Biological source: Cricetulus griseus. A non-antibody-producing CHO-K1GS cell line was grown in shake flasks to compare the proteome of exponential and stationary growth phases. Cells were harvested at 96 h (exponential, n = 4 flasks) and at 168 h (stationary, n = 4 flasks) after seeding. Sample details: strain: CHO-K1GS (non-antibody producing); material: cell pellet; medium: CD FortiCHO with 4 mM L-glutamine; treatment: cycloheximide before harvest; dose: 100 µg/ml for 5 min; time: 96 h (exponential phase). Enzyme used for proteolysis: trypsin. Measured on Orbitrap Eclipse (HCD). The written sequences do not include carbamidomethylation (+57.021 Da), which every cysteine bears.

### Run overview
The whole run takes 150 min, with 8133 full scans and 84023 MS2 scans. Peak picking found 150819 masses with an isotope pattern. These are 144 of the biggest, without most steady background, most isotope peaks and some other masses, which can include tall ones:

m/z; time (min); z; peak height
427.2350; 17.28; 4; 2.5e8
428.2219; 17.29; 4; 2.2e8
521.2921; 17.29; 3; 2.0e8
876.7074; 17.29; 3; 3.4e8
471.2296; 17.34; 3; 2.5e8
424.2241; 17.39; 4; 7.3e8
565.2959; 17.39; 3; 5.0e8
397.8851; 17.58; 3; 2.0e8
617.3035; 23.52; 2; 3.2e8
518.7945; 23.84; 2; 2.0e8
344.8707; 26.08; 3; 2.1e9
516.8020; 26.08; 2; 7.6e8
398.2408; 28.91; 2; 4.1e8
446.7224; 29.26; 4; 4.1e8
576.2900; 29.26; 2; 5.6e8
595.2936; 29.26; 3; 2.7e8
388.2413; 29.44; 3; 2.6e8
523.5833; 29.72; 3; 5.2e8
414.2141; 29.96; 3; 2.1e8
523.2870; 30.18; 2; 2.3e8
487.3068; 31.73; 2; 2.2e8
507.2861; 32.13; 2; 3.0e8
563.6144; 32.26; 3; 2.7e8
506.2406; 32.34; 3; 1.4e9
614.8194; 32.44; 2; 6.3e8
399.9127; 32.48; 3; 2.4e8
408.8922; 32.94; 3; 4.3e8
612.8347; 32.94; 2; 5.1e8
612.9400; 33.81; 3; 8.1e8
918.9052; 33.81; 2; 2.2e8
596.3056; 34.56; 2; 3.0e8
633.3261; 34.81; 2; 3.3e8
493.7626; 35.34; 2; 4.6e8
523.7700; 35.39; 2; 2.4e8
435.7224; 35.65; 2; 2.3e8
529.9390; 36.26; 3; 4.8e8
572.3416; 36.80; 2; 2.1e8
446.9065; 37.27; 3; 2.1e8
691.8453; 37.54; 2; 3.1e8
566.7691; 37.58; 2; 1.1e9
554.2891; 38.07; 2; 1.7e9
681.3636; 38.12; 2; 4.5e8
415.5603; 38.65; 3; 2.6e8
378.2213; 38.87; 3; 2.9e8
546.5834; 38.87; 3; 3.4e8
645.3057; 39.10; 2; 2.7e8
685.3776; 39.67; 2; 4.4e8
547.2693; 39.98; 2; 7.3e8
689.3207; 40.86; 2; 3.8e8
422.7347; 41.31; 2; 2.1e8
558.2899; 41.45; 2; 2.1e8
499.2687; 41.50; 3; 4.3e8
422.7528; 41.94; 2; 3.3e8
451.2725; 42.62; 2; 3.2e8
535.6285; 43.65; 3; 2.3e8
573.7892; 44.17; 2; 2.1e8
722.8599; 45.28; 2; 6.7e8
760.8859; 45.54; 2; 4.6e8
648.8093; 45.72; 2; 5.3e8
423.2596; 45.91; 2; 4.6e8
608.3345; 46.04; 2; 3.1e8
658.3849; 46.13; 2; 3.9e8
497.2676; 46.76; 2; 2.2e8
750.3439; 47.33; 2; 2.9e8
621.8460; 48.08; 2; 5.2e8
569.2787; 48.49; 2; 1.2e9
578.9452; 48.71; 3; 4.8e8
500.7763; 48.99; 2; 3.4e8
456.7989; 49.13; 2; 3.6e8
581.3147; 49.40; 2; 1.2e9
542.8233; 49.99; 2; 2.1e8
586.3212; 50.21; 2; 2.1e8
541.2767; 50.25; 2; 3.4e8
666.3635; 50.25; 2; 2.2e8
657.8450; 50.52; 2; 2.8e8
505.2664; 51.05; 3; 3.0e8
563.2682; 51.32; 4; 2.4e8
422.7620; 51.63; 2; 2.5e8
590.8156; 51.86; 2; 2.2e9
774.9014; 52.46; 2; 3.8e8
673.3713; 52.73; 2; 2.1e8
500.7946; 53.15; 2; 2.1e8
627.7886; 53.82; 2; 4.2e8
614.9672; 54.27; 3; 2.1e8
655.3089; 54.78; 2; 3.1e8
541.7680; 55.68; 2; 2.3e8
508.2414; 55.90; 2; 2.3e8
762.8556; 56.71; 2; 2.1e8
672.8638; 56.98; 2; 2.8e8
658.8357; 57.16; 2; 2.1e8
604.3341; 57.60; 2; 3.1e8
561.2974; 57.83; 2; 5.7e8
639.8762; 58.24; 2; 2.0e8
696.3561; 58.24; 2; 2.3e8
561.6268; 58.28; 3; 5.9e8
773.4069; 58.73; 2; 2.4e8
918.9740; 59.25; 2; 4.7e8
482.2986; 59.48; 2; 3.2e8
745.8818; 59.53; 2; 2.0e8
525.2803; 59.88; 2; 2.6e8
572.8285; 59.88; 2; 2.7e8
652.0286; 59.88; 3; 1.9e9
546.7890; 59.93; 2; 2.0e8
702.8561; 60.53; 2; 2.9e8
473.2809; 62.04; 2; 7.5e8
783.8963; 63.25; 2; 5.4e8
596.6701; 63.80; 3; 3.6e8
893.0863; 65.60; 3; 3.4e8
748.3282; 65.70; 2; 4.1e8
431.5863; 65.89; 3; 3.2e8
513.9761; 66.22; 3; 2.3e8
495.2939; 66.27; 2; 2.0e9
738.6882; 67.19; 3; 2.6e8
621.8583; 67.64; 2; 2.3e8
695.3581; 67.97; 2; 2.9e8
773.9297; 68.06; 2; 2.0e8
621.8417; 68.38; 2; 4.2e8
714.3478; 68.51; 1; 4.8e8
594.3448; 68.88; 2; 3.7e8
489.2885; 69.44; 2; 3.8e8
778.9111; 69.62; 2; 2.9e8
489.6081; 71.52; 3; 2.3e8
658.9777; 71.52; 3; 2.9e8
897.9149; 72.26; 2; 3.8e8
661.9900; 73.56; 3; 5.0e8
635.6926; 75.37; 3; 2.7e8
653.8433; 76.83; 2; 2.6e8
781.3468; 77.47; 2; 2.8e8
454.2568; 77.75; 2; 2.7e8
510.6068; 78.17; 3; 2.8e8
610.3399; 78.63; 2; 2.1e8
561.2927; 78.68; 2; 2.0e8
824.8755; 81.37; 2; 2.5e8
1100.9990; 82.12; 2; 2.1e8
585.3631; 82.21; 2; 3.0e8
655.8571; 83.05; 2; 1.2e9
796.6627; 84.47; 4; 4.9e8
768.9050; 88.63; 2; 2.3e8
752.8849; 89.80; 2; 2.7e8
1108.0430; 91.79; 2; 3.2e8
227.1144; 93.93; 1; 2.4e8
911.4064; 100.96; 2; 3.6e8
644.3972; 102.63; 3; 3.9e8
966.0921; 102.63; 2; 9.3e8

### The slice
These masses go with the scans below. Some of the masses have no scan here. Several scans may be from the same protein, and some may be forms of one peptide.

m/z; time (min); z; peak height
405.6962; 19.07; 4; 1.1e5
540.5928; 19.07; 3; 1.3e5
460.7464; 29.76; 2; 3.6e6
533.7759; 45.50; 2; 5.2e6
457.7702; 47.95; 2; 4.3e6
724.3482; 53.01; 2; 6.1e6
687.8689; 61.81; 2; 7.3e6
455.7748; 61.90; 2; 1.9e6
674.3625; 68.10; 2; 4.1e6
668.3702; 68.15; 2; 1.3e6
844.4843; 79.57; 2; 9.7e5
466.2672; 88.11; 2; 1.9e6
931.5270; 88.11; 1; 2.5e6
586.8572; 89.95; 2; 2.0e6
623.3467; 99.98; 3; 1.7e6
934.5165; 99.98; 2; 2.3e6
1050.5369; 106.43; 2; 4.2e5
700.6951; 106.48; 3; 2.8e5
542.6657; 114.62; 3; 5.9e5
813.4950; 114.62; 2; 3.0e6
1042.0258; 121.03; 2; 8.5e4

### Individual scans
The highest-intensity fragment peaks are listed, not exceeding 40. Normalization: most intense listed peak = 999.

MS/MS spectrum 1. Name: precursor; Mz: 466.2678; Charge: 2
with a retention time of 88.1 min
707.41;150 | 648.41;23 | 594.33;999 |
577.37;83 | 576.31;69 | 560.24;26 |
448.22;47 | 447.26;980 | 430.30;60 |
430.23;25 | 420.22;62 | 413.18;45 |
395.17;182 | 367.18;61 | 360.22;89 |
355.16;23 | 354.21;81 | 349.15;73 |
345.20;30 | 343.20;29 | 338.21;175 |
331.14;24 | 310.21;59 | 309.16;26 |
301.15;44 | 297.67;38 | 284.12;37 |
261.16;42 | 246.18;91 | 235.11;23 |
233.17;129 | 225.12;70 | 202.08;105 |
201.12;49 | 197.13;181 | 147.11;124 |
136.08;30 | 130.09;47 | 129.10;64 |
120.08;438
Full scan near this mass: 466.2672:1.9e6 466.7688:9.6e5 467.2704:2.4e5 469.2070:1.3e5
ID: (pyro)-QATAFGLLK - secure, 99%
Fragment assignments:
ion	m/z
y1	147.11
y4	430.30
y5	577.37
y6	648.41
b3	284.12
b4	355.16
y1-H2O	129.10
y1-NH3	130.09
F immonium	120.08

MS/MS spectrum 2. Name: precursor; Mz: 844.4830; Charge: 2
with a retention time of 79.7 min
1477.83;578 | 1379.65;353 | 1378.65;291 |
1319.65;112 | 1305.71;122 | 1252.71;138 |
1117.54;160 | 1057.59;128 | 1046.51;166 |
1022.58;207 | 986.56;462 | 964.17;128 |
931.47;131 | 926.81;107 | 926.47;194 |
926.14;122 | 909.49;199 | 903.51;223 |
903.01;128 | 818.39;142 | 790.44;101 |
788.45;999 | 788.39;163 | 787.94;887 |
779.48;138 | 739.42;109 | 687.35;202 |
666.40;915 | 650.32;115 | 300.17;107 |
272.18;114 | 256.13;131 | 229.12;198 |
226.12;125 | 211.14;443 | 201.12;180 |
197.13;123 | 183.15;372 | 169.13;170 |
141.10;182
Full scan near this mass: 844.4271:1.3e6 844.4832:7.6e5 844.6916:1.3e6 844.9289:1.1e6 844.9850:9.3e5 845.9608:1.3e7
ID: LPPQSCLLLPPTPVR - probable, 90%
Fragment assignments:
ion	m/z
y6	666.40
y7	779.48
y11	1252.71
y13	1477.83
y13²⁺	739.42
y14²⁺	787.94
b2	211.14
b8	909.49
b9	1022.58
a2	183.15
internal PV-CO	169.13
internal PV	197.13
internal PQ	226.12
y14²⁺ isotope	788.45

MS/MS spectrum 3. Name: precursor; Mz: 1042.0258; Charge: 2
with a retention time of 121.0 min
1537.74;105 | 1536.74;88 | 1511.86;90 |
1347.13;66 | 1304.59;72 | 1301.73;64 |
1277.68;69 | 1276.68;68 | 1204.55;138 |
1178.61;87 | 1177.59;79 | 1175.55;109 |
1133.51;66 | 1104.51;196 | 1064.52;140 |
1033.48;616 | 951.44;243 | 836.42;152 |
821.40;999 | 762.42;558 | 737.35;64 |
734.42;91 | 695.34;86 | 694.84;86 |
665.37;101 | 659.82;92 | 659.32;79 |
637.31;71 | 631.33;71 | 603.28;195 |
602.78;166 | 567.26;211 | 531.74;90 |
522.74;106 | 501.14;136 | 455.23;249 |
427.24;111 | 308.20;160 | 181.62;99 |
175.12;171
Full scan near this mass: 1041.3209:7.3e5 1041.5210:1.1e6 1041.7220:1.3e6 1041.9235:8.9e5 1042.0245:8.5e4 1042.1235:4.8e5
ID: (pyro)-QCNDAPISVLQEDIIGSLK - uncertain, 60%; or other - uncertain, 40%
Fragment assignments:
ion	m/z
y12	1301.73
y14	1511.86
b4	501.14

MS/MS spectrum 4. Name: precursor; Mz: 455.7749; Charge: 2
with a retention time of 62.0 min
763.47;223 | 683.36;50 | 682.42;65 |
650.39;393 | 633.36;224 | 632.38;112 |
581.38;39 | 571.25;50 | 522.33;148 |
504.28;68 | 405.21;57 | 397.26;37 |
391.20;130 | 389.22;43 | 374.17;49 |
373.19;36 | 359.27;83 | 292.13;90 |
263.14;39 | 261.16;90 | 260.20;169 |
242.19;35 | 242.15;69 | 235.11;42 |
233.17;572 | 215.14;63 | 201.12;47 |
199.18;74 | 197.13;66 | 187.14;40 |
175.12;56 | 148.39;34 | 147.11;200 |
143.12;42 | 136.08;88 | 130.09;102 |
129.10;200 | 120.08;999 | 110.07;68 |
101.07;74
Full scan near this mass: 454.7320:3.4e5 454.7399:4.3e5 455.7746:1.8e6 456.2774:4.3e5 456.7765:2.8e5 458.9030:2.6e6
ID: FLQYVLK - secure, 99%
Fragment assignments:
ion	m/z
y1	147.11
y2	260.20
y3	359.27
y4	522.33
y5	650.39
y6	763.47
b2	261.16
b3	389.22
y1-H2O	129.10
y1-NH3	130.09
y2-H2O	242.19
y5-NH3	633.36
a2	233.17
internal LQ	242.15
internal YV	263.14
internal QY	292.13
internal QYV	391.20
internal LQY	405.21
internal LQYV	504.28
Q immonium	101.07
F immonium	120.08
Y immonium	136.08

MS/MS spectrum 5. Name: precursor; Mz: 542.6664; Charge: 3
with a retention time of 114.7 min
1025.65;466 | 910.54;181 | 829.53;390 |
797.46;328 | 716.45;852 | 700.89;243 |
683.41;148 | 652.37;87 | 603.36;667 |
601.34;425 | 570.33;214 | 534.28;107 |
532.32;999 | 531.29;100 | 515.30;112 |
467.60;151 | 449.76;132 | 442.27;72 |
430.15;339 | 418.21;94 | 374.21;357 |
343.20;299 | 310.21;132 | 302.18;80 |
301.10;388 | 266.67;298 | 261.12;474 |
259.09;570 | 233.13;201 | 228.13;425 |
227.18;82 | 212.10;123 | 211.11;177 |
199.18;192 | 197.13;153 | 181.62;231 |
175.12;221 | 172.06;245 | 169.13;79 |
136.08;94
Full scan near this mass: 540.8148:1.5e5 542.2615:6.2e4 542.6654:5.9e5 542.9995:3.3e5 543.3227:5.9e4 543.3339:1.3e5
ID: VQPYLPVIIAPLFR - secure, 99%
Fragment assignments:
ion	m/z
y1	175.12
y4	532.32
y4²⁺	266.67
y5	603.36
y5²⁺	302.18
y6	716.45
y7	829.53
y9	1025.65
b2	228.13
b5	601.34
b7	797.46
b8	910.54
y4-NH3	515.30
b2-NH3	211.11
internal PV-CO	169.13
internal PV	197.13
internal II-CO	199.18
internal II	227.18
internal PY-CO	233.13
internal PY	261.12
internal LPV	310.21
internal PYL	374.21
internal PYLPV	570.33
internal PYLPVI	683.41
Y immonium	136.08

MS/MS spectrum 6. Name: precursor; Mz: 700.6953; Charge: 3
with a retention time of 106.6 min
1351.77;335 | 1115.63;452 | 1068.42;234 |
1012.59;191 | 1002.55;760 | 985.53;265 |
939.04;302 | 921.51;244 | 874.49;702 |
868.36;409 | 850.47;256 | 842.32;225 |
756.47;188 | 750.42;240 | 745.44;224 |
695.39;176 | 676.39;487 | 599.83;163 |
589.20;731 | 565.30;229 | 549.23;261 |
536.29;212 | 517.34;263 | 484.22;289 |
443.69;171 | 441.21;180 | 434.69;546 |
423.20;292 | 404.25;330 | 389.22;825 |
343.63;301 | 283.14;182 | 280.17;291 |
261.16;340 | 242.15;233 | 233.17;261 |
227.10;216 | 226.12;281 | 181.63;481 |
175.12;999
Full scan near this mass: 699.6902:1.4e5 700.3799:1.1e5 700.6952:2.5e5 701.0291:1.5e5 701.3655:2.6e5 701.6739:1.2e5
ID: QCNDAPISVLQEDIIGSLK - probable, 90%
Fragment assignments:
ion	m/z
y4	404.25
y5	517.34
y7	745.44
y8	874.49
y9	1002.55
y10	1115.63
b5	589.20
y9-NH3	985.53
b8-H2O	868.36
Probably mixed in: FTDDTFDPELAATIGVDFK/3 at m/z 701.34, with y5 565.30, b7 842.32, y8 850.47, y9 921.51, b9 1068.42

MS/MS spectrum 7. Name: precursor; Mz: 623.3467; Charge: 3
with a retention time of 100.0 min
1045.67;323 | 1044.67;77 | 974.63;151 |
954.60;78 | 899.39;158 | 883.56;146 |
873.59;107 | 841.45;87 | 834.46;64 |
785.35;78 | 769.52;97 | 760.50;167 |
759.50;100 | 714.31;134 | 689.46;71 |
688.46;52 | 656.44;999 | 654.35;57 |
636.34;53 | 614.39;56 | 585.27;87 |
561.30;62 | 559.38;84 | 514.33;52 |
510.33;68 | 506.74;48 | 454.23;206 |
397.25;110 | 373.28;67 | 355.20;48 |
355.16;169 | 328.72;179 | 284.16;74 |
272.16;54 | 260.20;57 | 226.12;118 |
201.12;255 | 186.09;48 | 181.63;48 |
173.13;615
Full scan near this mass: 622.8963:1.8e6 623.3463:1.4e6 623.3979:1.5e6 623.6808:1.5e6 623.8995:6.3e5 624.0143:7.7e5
ID: SLPQEVMEANLPSVLLK - secure, 99%
Fragment assignments:
ion	m/z
y2	260.20
y3	373.28
y5	559.38
y6	656.44
y6²⁺	328.72
y7	769.52
y8	883.56
y9	954.60
y15²⁺	834.46
b2	201.12
b6	654.35
b6-H2O	636.34
a2	173.13
internal AN	186.09
internal PQ	226.12
internal PSV	284.16
internal PQE	355.16
internal LPSV	397.25
internal PQEV	454.23
internal PSVLL	510.33
internal PQEVM	585.27
internal PQEVME	714.31
Probably mixed in: SIATLAITTLLK/2 at m/z 622.90, with b3 272.16, y6 688.46, y7 759.50, y10 1044.67

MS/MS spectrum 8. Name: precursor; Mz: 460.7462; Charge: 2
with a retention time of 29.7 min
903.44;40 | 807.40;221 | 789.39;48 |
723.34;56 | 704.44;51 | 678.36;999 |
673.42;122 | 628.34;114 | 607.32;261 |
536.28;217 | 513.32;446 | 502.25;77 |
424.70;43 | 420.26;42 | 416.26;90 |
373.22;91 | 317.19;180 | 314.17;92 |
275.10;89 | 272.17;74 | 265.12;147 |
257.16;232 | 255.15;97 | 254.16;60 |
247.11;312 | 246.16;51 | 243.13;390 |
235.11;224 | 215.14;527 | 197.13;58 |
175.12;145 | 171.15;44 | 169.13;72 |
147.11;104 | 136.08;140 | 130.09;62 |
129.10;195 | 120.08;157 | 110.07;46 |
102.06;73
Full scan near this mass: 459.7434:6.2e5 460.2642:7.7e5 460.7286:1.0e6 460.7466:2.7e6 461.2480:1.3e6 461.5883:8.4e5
ID: LEAAYTPR - secure, 99%
Fragment assignments:
ion	m/z
y1	175.12
y2	272.17
y3	373.22
y4	536.28
y5	607.32
y6	678.36
y7	807.40
b2	243.13
b3	314.17
y2-H2O	254.16
y2-NH3	255.15
y7-H2O	789.39
a2	215.14
internal AY	235.11
internal YT-H2O	247.11
internal YT	265.12
E immonium	102.06
Y immonium	136.08
Probably mixed in: EYDPVAAR/2 at m/z 460.73, with y2 246.16, y3 317.19, y4 416.26, y5 513.32, y6 628.34

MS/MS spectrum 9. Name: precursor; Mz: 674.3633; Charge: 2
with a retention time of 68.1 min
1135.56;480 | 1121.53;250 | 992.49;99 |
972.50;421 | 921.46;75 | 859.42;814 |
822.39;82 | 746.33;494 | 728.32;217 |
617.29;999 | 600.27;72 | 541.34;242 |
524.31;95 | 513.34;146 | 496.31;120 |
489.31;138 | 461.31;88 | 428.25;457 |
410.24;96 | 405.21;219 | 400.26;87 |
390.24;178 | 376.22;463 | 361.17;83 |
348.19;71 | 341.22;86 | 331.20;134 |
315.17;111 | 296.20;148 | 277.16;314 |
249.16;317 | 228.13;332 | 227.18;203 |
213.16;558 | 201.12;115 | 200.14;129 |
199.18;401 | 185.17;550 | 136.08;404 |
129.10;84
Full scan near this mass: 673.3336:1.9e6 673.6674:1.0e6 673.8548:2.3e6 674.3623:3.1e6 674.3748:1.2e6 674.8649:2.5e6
ID: VLYLLEPDSGNK - secure, 99%
Fragment assignments:
ion	m/z
y4	405.21
y6	617.29
y7	746.33
y8	859.42
y9	972.50
y10	1135.56
b2	213.16
b3	376.22
b4	489.31
y1-H2O	129.10
y6-NH3	600.27
y7-H2O	728.32
a2	185.17
a4	461.31
internal LL-CO	199.18
internal LL	227.18
internal LY-CO	249.16
internal LY	277.16
internal LYL	390.24
Y immonium	136.08

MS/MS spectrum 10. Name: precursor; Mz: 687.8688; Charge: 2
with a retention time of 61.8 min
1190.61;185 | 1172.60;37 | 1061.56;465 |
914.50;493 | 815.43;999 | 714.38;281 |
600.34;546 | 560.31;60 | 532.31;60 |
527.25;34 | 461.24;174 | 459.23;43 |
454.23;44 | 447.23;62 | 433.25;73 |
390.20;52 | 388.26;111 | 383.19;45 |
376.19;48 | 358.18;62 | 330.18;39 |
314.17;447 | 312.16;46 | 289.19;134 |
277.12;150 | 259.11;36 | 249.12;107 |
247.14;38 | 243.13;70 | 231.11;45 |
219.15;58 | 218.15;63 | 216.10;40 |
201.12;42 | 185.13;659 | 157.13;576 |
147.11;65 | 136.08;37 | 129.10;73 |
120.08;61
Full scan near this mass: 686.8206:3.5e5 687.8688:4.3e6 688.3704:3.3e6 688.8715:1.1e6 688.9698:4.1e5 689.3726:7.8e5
ID: ALEFVTNPDVAAK - secure, 99%
Fragment assignments:
ion	m/z
y1	147.11
y2	218.15
y3	289.19
y4	388.26
y6	600.34
y7	714.38
y8	815.43
y9	914.50
y10	1061.56
y11	1190.61
b2	185.13
b3	314.17
b4	461.24
b5	560.31
y1-H2O	129.10
y2-NH3	201.12
y11-H2O	1172.60
a2	157.13
a4	433.25
a5	532.31
internal TN	216.10
internal FV-CO	219.15
internal LE	243.13
internal FV	247.14
internal EF-CO	249.12
internal EF-H2O	259.11
internal EF	277.12
internal PDV	312.16
internal EFV-H2O	358.18
internal EFV	376.19
internal PDVA	383.19
internal LEF	390.20
internal PDVAA	454.23
F immonium	120.08

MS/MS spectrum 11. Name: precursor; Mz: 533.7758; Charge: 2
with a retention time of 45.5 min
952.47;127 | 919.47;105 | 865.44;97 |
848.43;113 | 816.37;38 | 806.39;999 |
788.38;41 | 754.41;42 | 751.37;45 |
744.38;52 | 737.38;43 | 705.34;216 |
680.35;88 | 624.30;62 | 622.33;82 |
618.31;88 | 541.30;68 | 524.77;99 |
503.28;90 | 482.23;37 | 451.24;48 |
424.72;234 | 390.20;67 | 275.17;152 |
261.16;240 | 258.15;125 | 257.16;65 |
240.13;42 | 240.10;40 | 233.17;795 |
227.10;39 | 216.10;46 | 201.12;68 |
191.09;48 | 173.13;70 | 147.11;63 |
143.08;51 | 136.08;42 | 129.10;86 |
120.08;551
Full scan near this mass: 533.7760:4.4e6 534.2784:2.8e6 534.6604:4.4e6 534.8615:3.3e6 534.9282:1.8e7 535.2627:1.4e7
ID: FLTSDLDQK - secure, 99%
Fragment assignments:
ion	m/z
y1	147.11
y2	275.17
y3	390.20
y4	503.28
y5	618.31
y6	705.34
y7	806.39
y8	919.47
b2	261.16
y1-H2O	129.10
y2-H2O	257.16
y2-NH3	258.15
y7-H2O	788.38
y8-H2O²⁺	451.24
a2	233.17
precursor-H2O²⁺	524.77
F immonium	120.08

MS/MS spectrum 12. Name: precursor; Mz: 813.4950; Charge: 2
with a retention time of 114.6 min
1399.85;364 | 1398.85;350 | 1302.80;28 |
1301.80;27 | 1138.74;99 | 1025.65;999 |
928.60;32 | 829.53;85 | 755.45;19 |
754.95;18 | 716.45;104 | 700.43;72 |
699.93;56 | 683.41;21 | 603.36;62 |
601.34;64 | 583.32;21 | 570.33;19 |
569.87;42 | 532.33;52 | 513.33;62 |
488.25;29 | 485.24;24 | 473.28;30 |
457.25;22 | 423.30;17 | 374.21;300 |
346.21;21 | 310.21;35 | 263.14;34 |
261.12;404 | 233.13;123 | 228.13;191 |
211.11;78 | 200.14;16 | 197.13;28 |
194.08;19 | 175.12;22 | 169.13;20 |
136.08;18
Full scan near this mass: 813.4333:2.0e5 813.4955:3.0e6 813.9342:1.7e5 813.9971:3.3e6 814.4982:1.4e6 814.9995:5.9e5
The same neutral mass as scan 5, in a different charge state and at about the same time. The peaks in common include that scan's b2, b5, y1, y4, y5, y6, y7 and y9.
ID: VQPYLPVIIAPLFR - secure, 99%
Fragment assignments:
ion	m/z
y1	175.12
y4	532.33
y5	603.36
y6	716.45
y7	829.53
y8	928.60
y9	1025.65
y9²⁺	513.33
y10	1138.74
y10²⁺	569.87
y11	1301.80
y12	1398.85
y12²⁺	699.93
b2	228.13
b4	488.25
b5	601.34
b2-NH3	211.11
b5-H2O	583.32
a2	200.14
internal PV-CO	169.13
internal PV	197.13
internal PY-CO	233.13
internal PY	261.12
internal LPV	310.21
internal PYL	374.21
internal LPVI	423.30
internal YLPV	473.28
internal PYLPV	570.33
internal PYLPVI	683.41
Y immonium	136.08
y12²⁺ isotope	700.43
y11 isotope	1302.80
y12 isotope	1399.85

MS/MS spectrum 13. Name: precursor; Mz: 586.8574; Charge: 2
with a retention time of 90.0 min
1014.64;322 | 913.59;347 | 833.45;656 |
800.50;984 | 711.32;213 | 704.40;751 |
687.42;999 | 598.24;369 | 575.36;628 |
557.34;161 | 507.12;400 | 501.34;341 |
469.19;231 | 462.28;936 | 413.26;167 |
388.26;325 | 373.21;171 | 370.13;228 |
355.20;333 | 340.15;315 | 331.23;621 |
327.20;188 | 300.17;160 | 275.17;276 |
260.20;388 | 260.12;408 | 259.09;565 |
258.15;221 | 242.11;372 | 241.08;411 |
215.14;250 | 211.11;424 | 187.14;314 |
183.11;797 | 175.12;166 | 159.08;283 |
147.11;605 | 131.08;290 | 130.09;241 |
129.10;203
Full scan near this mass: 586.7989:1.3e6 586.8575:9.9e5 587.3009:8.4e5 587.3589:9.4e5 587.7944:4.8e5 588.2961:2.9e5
ID: SATLLWLIQK - secure, 99%
Fragment assignments:
ion	m/z
y1	147.11
y2	275.17
y3	388.26
y4	501.34
y5	687.42
y6	800.50
y7	913.59
y8	1014.64
b2	159.08
b3	260.12
b4	373.21
y1-H2O	129.10
y1-NH3	130.09
y2-NH3	258.15
b3-H2O	242.11
b4-H2O	355.20
a2	131.08
internal TL-CO	187.14
internal TL	215.14
internal LW	300.17
internal LLW	413.26

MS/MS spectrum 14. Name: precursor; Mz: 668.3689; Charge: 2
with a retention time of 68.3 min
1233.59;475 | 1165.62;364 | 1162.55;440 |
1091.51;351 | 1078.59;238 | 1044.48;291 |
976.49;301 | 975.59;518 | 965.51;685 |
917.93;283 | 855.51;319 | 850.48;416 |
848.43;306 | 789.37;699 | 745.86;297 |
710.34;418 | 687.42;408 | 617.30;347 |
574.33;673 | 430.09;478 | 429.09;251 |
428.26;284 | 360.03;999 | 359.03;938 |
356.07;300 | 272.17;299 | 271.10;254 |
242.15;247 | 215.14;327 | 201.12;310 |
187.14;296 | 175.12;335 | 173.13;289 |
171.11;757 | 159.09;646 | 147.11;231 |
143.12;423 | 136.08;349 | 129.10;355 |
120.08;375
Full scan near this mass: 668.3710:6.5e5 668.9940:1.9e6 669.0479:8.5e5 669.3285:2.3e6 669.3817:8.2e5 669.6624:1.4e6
ID: VASLDYLGTVAAR - secure, 99%
Fragment assignments:
ion	m/z
y1	175.12
y6	574.33
y7	687.42
y8	850.48
y9	965.51
y10	1078.59
y11	1165.62
b2	171.11
a2	143.12
Y immonium	136.08
Probably mixed in: VAAWSAWAADQGDFEKPR/3 at m/z 668.99, with b3 242.15, y2 272.17, y7 848.43, y8 976.49, y9 1091.51, y10 1162.55, y11 1233.59

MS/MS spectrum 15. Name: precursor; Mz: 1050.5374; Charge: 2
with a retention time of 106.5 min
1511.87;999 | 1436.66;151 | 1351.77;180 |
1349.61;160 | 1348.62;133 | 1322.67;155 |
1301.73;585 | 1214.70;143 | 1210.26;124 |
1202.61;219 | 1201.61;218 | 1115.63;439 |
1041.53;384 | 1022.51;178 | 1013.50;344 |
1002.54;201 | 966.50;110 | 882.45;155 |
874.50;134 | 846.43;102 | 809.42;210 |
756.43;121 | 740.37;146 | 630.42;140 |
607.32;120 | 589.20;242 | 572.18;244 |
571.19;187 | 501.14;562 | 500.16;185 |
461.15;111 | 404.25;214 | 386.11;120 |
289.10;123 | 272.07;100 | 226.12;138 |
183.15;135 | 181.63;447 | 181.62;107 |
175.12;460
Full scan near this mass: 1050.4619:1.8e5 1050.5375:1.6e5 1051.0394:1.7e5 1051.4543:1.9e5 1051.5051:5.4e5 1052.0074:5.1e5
The same neutral mass as scan 6, at another charge and at about the same time. Shared peaks include that scan's b5, y4, y8, y9 and y10.
ID: QCNDAPISVLQEDIIGSLK - secure, 99%
Fragment assignments:
ion	m/z
y4	404.25
y6	630.42
y8	874.50
y9	1002.54
y10	1115.63
y11	1214.70
y12	1301.73
y14	1511.87
y14²⁺	756.43
b2	289.10
b5	589.20
b2-NH3	272.07
b3-NH3	386.11
b4-H2O	500.16
b4-NH3	501.14
b5-H2O	571.19
b5-NH3	572.18
precursor-H2O²⁺	1041.53
internal CNDA	461.15

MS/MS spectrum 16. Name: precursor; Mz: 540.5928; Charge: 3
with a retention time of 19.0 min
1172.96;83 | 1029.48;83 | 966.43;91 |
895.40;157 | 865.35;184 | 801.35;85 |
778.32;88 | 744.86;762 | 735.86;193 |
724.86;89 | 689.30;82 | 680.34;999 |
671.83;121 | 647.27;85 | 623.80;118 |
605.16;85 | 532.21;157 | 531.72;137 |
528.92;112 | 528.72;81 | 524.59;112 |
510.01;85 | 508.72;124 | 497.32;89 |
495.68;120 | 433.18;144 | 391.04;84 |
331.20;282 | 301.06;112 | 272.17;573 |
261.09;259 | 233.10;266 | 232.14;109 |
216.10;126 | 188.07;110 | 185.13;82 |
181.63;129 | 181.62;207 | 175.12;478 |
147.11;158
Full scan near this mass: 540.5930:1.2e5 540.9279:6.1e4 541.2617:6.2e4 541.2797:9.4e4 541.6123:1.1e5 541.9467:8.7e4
ID: MELDREEKEEPSK - probable, 90%
Fragment assignments:
ion	m/z
y1	147.11
y3	331.20
y10²⁺	623.80
y11²⁺	680.34
y12²⁺	744.86
b2	261.09
y11-NH3²⁺	671.83
y12-H2O²⁺	735.86
a2	233.10

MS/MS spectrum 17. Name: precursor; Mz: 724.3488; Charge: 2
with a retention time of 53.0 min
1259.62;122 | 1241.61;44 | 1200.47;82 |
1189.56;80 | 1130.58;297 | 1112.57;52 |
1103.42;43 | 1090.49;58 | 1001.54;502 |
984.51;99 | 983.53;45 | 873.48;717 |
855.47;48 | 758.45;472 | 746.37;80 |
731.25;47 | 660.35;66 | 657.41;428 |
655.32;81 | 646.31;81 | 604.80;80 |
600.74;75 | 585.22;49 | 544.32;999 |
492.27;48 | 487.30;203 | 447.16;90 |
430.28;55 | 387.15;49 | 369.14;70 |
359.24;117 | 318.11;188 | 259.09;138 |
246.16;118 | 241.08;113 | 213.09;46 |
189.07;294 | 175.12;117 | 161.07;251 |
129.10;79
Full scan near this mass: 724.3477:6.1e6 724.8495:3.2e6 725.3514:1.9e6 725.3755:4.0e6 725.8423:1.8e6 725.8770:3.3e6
ID: GMEEQDTLGGALAR - secure, 99%
Fragment assignments:
ion	m/z
y1	175.12
y2	246.16
y3	359.24
y4	430.28
y5	487.30
y6	544.32
y7	657.41
y8	758.45
y9	873.48
y10	1001.54
y11	1130.58
y12	1259.62
b2	189.07
b3	318.11
b4	447.16
y9-H2O	855.47
y10-H2O	983.53
y10-NH3	984.51
y10-H2O²⁺	492.27
y11-H2O	1112.57
y12-H2O	1241.61
a2	161.07
internal EE-H2O	241.08
internal EE	259.09
internal EEQ-H2O	369.14
internal EEQ	387.15

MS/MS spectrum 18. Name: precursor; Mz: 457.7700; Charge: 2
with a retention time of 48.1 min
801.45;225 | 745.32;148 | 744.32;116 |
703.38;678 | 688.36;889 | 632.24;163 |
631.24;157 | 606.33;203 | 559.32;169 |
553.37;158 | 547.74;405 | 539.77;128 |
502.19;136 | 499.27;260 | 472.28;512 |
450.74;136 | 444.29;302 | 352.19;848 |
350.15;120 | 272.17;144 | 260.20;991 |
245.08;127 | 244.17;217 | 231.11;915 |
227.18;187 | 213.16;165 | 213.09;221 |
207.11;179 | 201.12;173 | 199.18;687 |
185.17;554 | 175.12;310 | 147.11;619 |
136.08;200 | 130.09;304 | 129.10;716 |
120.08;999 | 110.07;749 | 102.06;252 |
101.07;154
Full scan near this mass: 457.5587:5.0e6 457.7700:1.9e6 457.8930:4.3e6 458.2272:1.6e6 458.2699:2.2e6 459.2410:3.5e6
ID: IIEDLGVR - secure, 99%
Fragment assignments:
ion	m/z
y1	175.12
y4	444.29
y5	559.32
y6	688.36
y7	801.45
b2	227.18
a2	199.18
E immonium	102.06

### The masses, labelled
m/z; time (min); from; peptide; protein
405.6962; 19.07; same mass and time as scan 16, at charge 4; MELDREEKEEPSK; Utp20
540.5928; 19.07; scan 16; MELDREEKEEPSK; Utp20
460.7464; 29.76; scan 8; LEAAYTPR; Utp20
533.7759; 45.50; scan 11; FLTSDLDQK; Utp20
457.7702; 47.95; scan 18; IIEDLGVR; Utp20
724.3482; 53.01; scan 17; GMEEQDTLGGALAR; Utp20
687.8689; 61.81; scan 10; ALEFVTNPDVAAK; Utp20
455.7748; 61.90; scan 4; FLQYVLK; Utp20
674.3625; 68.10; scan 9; VLYLLEPDSGNK; Utp20
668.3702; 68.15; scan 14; VASLDYLGTVAAR; Nipbl
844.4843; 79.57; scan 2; LPPQSCLLLPPTPVR; Utp20
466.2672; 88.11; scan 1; (pyro)-QATAFGLLK; Utp20
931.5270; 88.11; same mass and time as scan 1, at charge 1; (pyro)-QATAFGLLK; Utp20
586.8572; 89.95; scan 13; SATLLWLIQK; Utp20
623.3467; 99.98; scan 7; SLPQEVMEANLPSVLLK; Utp20
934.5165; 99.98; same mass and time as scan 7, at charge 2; SLPQEVMEANLPSVLLK; Utp20
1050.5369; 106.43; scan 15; QCNDAPISVLQEDIIGSLK; Nipbl
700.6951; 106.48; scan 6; QCNDAPISVLQEDIIGSLK; Nipbl
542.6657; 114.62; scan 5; VQPYLPVIIAPLFR; Utp20
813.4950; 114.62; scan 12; VQPYLPVIIAPLFR; Utp20
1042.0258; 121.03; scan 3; (pyro)-QCNDAPISVLQEDIIGSLK (uncertain); Nipbl, if the peptide is right

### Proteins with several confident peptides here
- Scans 1, 2, 4, 5, 7, 8, 9, 10, 11, 12, 13, 16, 17 and 18: 13 peptides of Small subunit processome component 20-like (Utp20, G3H683). These scans cover residues 1831-1847, 1870-1884, 2051-2065, 2219-2227, 2518-2526, 2561-2572, 2578-2591, 2604-2626, 2633-2640, 2664-2677 and 2733-2745 of its 2786 residues.
- Scans 6, 14 and 15: 2 peptides of Nipped-B protein (Nipbl, A0A8C2N1I0). These scans cover residues 572-590 and 1602-1614 of its 2799 residues. Scan 3 may belong here too.